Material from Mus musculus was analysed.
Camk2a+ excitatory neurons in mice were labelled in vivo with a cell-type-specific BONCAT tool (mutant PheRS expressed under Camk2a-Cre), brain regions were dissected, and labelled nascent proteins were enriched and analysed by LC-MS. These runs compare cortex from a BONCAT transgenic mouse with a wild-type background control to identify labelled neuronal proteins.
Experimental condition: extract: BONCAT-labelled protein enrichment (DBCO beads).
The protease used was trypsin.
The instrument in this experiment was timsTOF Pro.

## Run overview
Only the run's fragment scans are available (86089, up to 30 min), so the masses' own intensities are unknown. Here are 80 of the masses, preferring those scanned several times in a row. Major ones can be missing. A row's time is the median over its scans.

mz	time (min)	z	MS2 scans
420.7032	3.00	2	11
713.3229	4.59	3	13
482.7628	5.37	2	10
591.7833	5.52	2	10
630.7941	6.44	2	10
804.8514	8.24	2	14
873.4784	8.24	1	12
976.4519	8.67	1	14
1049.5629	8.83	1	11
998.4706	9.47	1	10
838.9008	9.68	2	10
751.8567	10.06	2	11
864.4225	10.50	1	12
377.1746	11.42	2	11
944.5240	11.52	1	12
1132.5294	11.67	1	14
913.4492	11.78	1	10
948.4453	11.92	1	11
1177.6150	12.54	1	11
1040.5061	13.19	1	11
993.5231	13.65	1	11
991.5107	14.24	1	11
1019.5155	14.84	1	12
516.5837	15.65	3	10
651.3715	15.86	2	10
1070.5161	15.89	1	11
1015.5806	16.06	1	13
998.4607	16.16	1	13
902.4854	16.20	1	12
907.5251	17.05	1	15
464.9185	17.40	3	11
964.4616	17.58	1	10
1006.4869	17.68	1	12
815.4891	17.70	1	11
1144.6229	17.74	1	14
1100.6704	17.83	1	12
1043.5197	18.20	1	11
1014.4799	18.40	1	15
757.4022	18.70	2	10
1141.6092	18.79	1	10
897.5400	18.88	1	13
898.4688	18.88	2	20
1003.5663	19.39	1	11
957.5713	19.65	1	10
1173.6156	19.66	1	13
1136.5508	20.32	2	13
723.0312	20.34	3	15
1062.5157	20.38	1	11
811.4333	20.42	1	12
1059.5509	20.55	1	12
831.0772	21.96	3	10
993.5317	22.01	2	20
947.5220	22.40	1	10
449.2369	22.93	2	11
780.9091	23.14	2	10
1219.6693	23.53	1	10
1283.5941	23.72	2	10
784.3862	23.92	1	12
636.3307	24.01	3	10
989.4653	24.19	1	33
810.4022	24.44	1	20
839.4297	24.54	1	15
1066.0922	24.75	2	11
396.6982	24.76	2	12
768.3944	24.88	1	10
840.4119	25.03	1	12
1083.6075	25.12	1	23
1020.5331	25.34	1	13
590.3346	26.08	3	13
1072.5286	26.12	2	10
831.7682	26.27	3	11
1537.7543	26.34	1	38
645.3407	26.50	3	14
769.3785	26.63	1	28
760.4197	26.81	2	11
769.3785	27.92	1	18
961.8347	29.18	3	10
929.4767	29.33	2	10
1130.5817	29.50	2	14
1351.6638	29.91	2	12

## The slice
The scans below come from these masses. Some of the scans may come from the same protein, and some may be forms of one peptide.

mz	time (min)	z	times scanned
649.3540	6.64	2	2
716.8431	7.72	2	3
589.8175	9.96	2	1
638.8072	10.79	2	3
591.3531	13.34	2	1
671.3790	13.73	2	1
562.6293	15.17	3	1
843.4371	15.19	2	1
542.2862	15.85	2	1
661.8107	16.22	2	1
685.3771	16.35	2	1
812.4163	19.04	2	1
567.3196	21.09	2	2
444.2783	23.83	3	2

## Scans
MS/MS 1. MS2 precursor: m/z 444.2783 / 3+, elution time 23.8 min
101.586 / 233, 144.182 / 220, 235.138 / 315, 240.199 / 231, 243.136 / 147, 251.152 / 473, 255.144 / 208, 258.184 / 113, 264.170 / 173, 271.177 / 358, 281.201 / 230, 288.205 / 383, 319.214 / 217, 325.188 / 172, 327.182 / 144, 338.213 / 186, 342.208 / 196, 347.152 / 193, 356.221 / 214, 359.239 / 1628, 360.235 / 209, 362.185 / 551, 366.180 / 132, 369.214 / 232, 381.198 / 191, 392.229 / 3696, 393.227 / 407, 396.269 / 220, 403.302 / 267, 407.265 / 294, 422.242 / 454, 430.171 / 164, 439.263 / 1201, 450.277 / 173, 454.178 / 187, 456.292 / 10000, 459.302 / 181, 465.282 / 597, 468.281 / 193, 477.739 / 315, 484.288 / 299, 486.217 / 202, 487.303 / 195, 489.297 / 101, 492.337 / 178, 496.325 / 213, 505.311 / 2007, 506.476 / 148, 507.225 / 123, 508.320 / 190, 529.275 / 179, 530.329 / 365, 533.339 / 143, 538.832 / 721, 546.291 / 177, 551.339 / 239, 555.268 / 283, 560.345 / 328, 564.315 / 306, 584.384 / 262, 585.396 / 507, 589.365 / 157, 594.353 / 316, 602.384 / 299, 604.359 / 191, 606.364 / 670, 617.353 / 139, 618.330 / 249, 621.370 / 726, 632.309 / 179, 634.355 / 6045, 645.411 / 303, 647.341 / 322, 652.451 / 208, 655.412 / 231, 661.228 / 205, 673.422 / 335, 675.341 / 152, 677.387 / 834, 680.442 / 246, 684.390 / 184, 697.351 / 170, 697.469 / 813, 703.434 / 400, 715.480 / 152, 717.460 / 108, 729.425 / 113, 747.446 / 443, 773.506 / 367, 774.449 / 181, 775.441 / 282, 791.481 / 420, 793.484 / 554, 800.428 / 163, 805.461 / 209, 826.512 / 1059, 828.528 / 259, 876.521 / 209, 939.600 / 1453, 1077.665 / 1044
Ion assignments:
251.15 → IH internal
271.18 → y2-NH3
288.21 → y2
342.21 → y3-NH3
359.24 → y3
392.23 → b3
439.26 → y4-NH3
456.29 → y4
468.28 → EIKP internal
487.30 → b4-H2O
505.31 → b4
538.83 → y9++
584.38 → y5
606.36 → a5
634.36 → b5
680.44 → y6-NH3
697.47 → y6
729.43 → b6-H2O
747.45 → b6
826.51 → y7
939.60 → y8
Leading candidate: [Formyl]-LIHLEIKPAIR (90%)

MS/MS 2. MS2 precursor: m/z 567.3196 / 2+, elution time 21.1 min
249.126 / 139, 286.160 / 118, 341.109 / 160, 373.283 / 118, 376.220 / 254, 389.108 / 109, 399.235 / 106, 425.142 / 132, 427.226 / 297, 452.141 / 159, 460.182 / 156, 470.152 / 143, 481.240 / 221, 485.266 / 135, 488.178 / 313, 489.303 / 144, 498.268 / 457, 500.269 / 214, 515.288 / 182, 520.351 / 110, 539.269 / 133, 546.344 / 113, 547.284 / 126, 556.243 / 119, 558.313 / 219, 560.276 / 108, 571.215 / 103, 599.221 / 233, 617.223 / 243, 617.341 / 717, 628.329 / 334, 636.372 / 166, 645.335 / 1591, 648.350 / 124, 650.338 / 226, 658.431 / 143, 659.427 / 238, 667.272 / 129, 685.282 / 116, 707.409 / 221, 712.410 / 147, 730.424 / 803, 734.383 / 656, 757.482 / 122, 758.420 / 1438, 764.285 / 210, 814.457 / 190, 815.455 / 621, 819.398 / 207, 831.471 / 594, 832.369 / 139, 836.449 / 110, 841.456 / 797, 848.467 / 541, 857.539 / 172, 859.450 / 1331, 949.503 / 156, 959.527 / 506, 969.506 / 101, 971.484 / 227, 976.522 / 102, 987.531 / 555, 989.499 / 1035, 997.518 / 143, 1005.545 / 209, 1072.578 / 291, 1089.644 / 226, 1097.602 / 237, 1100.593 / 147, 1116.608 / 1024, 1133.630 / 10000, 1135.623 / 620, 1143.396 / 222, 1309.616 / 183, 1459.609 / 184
Ion assignments:
376.22 → y3
399.24 → a3
427.23 → b3
481.24 → b4-NH3
485.27 → b8-H2O++
489.30 → y4
498.27 → b4
558.31 → parent-H2O++
617.34 → a5
636.37 → y5
645.34 → b5
707.41 → y6
730.42 → a6
758.42 → b6
836.45 → y7
841.46 → b7-H2O
959.53 → a8
987.53 → b8
1133.63 → parent
Leading candidate: [Formyl]-RLEAFLTQK (70%)

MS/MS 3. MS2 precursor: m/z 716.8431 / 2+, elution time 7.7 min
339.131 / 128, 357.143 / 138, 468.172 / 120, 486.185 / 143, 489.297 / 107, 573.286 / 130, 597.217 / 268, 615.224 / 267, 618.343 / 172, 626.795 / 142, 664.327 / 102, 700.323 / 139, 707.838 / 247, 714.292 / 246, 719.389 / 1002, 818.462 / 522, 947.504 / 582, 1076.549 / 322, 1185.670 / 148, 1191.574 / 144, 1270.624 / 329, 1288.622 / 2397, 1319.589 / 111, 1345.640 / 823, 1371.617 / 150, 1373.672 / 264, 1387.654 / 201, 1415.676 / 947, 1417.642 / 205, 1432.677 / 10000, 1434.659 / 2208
Ion assignments:
339.13 → b4-H2O
357.14 → b4
468.17 → b5-H2O
486.19 → b5
489.30 → y4
597.22 → b6-H2O
615.22 → b6
618.34 → y5
664.33 → y12-H2O++
707.84 → parent-H2O++
714.29 → b7
719.39 → y6
818.46 → y7
947.50 → y8
1076.55 → y9
1191.57 → y10
1270.62 → y11-H2O
1288.62 → y11
1345.64 → y12
1432.68 → parent
Leading candidate: SGPDEEVTEDKVK (99%)

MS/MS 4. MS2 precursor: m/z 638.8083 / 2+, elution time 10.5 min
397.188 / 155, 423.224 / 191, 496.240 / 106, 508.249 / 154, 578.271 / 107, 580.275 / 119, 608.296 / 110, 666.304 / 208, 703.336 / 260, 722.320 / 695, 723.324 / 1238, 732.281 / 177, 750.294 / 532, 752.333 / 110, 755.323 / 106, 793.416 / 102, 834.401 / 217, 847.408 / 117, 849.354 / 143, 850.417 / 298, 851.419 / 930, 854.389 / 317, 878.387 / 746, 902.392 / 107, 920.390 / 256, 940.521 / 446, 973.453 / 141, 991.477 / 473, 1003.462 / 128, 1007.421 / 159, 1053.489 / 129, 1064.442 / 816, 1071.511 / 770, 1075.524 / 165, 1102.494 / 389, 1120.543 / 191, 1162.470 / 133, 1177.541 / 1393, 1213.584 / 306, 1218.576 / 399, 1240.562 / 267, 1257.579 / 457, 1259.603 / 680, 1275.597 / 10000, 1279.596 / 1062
Ion assignments:
423.22 → y3
496.24 → y8++
732.28 → y6-H2O
750.29 → y6
854.39 → b8
878.39 → y7
991.48 → y8
1177.54 → y10
Leading candidate: VGELKDDD[Dehydrated]FEK (30%); else VGELKD[Dehydrated]DDFEK (30%); else VGELKDD[Dehydrated]DFEK (30%)

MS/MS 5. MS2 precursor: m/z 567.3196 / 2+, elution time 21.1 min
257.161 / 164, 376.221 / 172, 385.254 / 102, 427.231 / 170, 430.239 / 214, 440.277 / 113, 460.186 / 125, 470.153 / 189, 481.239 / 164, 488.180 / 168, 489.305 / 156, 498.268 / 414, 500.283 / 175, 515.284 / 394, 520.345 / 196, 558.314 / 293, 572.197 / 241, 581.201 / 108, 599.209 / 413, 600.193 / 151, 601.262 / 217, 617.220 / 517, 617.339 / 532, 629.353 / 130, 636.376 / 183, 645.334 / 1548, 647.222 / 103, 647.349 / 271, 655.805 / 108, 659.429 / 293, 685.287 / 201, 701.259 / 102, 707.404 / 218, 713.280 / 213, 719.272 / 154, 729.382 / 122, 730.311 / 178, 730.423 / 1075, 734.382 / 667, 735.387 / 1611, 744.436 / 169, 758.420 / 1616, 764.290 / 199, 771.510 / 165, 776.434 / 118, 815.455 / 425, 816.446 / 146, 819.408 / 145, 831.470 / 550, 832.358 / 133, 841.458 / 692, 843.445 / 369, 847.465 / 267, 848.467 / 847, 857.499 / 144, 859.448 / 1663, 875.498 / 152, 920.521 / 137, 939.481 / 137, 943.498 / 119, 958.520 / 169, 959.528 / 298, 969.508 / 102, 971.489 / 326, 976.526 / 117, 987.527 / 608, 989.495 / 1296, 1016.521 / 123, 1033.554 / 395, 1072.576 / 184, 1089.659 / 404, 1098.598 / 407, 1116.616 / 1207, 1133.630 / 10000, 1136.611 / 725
Ion assignments:
257.16 → y2-H2O
376.22 → y3
427.23 → b3
430.24 → b7++
481.24 → b4-NH3
489.31 → y4
498.27 → b4
558.31 → parent-H2O++
617.34 → a5
636.38 → y5
645.33 → b5
707.40 → y6
730.42 → a6
758.42 → b6
841.46 → b7-H2O
959.53 → a8
969.51 → b8-H2O
987.53 → b8
1133.63 → parent
Leading candidate: [Formyl]-RLEAFLTQK (55%)

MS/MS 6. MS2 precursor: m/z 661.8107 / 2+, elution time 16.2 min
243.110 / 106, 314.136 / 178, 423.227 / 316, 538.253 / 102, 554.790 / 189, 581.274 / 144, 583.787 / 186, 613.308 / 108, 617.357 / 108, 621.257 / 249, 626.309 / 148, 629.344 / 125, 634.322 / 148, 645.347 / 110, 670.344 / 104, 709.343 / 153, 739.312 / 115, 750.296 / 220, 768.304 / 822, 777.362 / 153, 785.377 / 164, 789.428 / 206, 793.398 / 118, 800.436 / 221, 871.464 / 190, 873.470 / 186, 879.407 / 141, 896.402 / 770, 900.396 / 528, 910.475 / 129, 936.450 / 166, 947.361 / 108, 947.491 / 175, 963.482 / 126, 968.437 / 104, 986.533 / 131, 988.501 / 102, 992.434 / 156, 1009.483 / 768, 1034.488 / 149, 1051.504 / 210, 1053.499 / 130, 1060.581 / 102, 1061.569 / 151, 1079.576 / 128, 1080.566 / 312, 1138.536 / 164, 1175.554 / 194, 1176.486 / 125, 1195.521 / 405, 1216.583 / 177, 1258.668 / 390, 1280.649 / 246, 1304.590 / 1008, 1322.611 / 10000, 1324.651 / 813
Ion assignments:
314.14 → b3
423.23 → y3
538.25 → y4
670.34 → b6
750.30 → y6-H2O
768.30 → y6
785.38 → b7
896.40 → y7
900.40 → b8
1009.48 → y8
1138.54 → y9
1176.49 → b10
1322.61 → parent
Leading candidate: [Formyl]-VGELKDDDFEK (85%)

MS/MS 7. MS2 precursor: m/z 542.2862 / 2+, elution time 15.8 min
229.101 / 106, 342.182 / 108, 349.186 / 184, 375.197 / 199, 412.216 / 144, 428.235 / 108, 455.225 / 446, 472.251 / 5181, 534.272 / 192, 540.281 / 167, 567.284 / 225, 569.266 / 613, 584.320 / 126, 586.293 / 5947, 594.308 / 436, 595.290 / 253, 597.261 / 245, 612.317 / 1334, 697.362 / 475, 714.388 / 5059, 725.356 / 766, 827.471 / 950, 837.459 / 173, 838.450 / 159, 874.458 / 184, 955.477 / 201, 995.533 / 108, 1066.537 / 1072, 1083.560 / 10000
Ion assignments:
229.10 → a2
342.18 → a3
349.19 → y6-NH3++
375.20 → y3
455.23 → b8++
472.25 → y4
569.27 → y5-NH3
584.32 → a5
586.29 → y5
594.31 → b5-H2O
595.29 → b5-NH3
612.32 → b5
697.36 → y6-NH3
714.39 → y6
827.47 → y7
1083.56 → parent
Leading candidate: C[Pyro-carbamidomethyl]LIKNPAER (75%)

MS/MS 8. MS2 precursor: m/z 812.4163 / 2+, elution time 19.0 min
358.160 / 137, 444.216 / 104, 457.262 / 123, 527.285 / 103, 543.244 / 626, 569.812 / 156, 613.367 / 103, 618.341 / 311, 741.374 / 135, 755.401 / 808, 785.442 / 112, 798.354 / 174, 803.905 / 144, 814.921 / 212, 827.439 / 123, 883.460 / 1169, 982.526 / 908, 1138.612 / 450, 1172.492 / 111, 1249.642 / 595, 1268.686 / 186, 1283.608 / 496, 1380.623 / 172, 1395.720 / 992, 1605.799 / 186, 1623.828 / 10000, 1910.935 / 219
Ion assignments:
358.16 → b3
543.24 → b5
569.81 → y11++
618.34 → y5
741.37 → b7
755.40 → y6
803.91 → parent-NH3++
883.46 → y8
982.53 → y9
1138.61 → y11
1249.64 → y12-NH3
1395.72 → y13
1623.83 → parent
Leading candidate: DLEQGVVGAHGLLC[Carbamidomethyl]R (99%)

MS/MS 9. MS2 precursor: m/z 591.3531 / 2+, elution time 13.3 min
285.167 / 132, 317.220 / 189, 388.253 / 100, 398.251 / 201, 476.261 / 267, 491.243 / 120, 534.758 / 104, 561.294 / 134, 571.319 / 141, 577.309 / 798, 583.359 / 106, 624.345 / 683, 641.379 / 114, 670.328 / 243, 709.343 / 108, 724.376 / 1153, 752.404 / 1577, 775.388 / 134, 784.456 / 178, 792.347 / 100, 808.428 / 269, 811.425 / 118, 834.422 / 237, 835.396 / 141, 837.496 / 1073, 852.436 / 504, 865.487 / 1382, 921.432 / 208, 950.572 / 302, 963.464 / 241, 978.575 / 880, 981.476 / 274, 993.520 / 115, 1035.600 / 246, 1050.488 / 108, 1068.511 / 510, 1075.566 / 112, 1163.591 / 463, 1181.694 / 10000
Ion assignments:
285.17 → b3
317.22 → y3
398.25 → b4
624.35 → b6
752.40 → b7
784.46 → y7
837.50 → a8
865.49 → b8
950.57 → a9
978.58 → b9
1035.60 → b10
1181.69 → parent
Leading candidate: AGRIPEQILGK (99%)

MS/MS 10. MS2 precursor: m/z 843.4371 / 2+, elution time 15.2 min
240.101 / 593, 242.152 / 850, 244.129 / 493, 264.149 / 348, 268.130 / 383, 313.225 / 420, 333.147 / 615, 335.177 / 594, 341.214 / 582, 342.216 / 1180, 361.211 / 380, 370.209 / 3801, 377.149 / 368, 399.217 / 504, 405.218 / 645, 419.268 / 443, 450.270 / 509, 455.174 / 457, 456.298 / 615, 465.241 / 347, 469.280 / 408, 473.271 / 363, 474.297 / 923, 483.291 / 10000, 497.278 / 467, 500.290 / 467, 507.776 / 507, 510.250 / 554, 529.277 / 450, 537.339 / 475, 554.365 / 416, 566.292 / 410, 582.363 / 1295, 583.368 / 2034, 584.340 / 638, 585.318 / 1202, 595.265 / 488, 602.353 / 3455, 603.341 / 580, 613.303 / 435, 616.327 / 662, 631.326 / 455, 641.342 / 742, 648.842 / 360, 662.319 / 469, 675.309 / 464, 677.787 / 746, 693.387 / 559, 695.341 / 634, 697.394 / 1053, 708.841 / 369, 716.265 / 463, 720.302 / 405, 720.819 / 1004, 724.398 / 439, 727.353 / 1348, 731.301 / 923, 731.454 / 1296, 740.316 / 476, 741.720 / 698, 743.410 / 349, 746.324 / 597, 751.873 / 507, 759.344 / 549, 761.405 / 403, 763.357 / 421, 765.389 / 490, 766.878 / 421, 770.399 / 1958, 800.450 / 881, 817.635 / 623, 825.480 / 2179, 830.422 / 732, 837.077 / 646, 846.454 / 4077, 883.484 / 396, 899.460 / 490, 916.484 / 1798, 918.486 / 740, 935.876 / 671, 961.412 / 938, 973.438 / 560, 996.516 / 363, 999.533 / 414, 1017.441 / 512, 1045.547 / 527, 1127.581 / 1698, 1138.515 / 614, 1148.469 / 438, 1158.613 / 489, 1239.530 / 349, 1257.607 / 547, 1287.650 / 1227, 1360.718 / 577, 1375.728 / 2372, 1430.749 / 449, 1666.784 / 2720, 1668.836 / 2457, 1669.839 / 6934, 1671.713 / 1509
Ion assignments:
399.22 → b3
510.25 → b4-H2O
641.34 → b5
708.84 → y11++
765.39 → y12++
770.40 → b6
883.48 → b7
899.46 → y7-NH3
916.48 → y7
1045.55 → y8
1158.61 → y9
1287.65 → y10
Leading candidate: K[Formyl]LEELELDEQQRK (30%)

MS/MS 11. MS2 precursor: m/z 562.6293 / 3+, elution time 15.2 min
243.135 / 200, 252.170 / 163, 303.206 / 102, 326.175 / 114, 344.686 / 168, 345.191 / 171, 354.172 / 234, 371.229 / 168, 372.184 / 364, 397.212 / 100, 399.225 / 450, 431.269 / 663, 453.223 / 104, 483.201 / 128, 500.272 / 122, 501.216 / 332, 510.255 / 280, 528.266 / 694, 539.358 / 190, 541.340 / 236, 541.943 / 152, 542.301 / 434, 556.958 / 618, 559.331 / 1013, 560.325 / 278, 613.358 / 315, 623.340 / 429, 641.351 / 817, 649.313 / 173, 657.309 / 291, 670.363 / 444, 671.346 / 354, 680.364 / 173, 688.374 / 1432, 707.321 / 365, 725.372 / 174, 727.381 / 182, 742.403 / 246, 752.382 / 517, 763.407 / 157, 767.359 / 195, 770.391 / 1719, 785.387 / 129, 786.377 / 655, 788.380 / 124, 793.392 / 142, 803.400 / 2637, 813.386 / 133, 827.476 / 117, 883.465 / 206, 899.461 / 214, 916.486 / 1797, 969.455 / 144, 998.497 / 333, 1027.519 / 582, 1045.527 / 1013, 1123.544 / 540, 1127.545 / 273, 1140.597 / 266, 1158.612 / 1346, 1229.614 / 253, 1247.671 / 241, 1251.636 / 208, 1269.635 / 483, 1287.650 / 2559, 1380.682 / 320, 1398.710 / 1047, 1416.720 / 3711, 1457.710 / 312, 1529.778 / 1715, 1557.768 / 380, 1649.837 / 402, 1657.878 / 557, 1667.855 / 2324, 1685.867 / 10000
Ion assignments:
243.14 → LE internal
252.17 → b2-H2O
344.69 → y5++
371.23 → a3
399.23 → b3
431.27 → y3
500.27 → a4
501.22 → EELE internal
510.26 → b4-H2O
528.27 → b4
542.30 → y4-NH3
556.96 → parent-NH3+++
559.33 → y4
613.36 → a5
623.34 → b5-H2O
641.35 → b5
670.36 → y5-H2O
671.35 → y5-NH3
688.37 → y5
742.40 → a6
752.38 → b6-H2O
770.39 → b6
785.39 → y6-H2O
786.38 → y6-NH3
803.40 → y6
899.46 → y7-NH3
916.49 → y7
998.50 → b8
1027.52 → y8-H2O
1045.53 → y8
1127.55 → b9
1140.60 → y9-H2O
1158.61 → y9
1269.64 → y10-H2O
1287.65 → y10
1529.78 → y12
1685.87 → parent
Leading candidate: [Formyl]-KLEELELDEQQRK (90%)

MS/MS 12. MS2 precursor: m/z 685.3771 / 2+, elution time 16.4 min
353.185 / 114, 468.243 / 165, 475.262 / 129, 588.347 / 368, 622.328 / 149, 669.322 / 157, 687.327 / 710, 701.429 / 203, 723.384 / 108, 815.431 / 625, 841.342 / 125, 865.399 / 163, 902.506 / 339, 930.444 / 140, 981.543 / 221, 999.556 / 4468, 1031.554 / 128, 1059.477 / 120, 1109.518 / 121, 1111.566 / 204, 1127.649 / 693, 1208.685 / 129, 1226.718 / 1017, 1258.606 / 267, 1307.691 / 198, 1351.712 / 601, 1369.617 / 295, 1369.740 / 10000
Ion assignments:
353.19 → b3-H2O
468.24 → b4
475.26 → y4
588.35 → y5
669.32 → b6
701.43 → y6
902.51 → y8
981.54 → y9-H2O
999.56 → y9
1127.65 → y10
1226.72 → y11
1369.74 → parent
Leading candidate: [Formyl]-DVKPSNILVNSR (85%)

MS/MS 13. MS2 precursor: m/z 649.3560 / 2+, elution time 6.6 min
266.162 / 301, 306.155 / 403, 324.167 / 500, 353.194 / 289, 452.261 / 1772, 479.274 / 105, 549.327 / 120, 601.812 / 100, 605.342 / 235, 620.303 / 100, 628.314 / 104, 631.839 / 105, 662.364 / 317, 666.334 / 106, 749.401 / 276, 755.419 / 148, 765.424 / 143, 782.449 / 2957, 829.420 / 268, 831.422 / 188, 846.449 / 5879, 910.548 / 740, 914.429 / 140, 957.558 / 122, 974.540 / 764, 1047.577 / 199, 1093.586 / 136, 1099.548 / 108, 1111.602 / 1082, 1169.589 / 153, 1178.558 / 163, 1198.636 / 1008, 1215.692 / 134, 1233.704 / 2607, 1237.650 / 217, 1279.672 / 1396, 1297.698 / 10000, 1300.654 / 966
Ion assignments:
306.16 → b3-H2O
324.17 → b3
353.19 → SHK internal
452.26 → b4
605.34 → y5
662.36 → y6
749.40 → y7
782.45 → y8-CH4SO
829.42 → y8-NH3
846.45 → y8
910.55 → y9-CH4SO
974.54 → y9
1093.59 → y10-H2O
1111.60 → y10
1198.64 → y11
1297.70 → parent
Leading candidate: VSHKPSGLVM[Oxidation]AR (99%)

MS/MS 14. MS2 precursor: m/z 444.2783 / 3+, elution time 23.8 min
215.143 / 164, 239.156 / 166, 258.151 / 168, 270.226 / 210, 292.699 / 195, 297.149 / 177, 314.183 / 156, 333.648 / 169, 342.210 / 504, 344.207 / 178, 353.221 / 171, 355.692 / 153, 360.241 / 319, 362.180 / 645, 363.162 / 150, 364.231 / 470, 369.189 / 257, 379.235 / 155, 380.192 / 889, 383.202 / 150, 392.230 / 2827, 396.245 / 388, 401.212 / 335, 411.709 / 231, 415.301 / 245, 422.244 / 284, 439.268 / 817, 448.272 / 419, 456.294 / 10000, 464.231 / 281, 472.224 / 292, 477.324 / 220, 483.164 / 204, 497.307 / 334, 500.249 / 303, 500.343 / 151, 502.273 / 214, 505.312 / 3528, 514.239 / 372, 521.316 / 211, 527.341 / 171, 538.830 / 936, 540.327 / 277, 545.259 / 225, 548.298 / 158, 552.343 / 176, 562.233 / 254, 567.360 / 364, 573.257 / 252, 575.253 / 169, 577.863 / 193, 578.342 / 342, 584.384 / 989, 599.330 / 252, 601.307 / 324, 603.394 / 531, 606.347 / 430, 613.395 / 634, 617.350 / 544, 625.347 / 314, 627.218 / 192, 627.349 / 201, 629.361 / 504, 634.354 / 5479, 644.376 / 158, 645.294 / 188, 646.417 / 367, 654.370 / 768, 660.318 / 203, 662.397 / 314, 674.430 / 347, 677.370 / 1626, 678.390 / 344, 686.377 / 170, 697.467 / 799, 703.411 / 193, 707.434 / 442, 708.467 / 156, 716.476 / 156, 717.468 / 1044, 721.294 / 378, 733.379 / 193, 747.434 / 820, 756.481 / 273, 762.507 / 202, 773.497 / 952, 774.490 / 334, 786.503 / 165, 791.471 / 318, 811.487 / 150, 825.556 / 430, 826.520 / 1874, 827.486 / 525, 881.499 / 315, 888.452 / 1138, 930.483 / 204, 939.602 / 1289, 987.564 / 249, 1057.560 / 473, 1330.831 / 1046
The same precursor as scan 1 and at about the same time. The peaks in common include scan 1's b5, b6, y4, y5, y6, y7, y8 and y9++.
Ion assignments:
292.70 → y5++
342.21 → y3-NH3
362.18 → HLE-H2O internal
364.23 → a3
380.19 → HLE internal
392.23 → b3
439.27 → y4-NH3
456.29 → y4
505.31 → b4
538.83 → y9++
567.36 → y5-NH3
584.38 → y5
634.35 → b5
697.47 → y6
747.43 → b6
826.52 → y7
939.60 → y8
Leading candidate: [Formyl]-LIHLEIKPAIR (85%)

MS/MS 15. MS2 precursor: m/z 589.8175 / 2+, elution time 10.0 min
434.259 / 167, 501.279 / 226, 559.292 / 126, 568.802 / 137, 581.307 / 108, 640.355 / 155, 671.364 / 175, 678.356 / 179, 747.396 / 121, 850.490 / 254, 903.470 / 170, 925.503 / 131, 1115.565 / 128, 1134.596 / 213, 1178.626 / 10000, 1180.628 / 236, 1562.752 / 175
Ion assignments:
434.26 → y7++
501.28 → y4
581.31 → parent-NH3++
640.36 → y5-NH3
678.36 → b6
850.49 → y7-NH3
903.47 → b8
1178.63 → parent
Leading candidate: [Gln->pyro-Glu]-QAEPLRPQTR (90%)

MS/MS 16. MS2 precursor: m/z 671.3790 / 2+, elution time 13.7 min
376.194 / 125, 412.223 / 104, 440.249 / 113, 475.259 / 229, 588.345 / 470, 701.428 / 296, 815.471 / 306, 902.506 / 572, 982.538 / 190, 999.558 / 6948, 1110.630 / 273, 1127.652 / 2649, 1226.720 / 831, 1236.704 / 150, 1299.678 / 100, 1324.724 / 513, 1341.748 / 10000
Compared with scan 12, this peptide measures about 28.00 Da lighter. Recurring here: scan 12's y4, y5, y6, y8, y9, y10 and y11. Moved by the same mass: scan 12's b4 to 440.25.
Ion assignments:
376.19 → y3
440.25 → b4
475.26 → y4
588.35 → y5
701.43 → y6
815.47 → y7
902.51 → y8
982.54 → y9-NH3
999.56 → y9
1110.63 → y10-NH3
1127.65 → y10
1226.72 → y11
1341.75 → parent
Leading candidate: DVKPSNILVNSR (99%)

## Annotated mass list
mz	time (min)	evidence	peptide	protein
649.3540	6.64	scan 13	VSHKPSGLVM[Oxidation]AR	Map2k1
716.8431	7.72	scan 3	SGPDEEVTEDKVK	Ank3
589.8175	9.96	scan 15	[Gln->pyro-Glu]-QAEPLRPQTR	Ank3
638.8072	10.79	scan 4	VGELKDDD[Dehydrated]FEK (site uncertain)	Map2k1
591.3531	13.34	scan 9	AGRIPEQILGK	Map2k1
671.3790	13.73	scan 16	DVKPSNILVNSR	Map2k1 (or a close relative)
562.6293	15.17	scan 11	[Formyl]-KLEELELDEQQRK	Map2k1
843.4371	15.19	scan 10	K[Formyl]LEELELDEQQRK (only a guess)	Map2k1, if the peptide is right
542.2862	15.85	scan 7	C[Pyro-carbamidomethyl]LIKNPAER (uncertain)	Map2k1 (or a close relative), if the peptide is right
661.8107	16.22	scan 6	[Formyl]-VGELKDDDFEK	Map2k1
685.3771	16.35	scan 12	[Formyl]-DVKPSNILVNSR	Map2k1 (or a close relative)
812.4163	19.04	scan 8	DLEQGVVGAHGLLC[Carbamidomethyl]R	Grhpr
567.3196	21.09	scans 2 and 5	[Formyl]-RLEAFLTQK (uncertain)	Map2k1 (or a close relative), if the peptide is right
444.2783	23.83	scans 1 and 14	[Formyl]-LIHLEIKPAIR	Map2k1

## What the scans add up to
- Scans 1, 4, 6, 9, 11, 12, 13, 14 and 16: 6 peptides of Dual specificity mitogen-activated protein kinase kinase 1 (Map2k1, P31938). These scans cover residues 36-48, 60-70, 85-96, 98-108, 158-168 and 190-201 of its 393 residues. 1 of the peptides could also come from a close relative. Scans 2, 5, 7 and 10 may belong here too.
- Scans 3 and 15: 2 peptides of Ankyrin-3 (Ank3, G5E8K5). These scans cover residues 1708-1717 and 1731-1743 of its 1961 residues.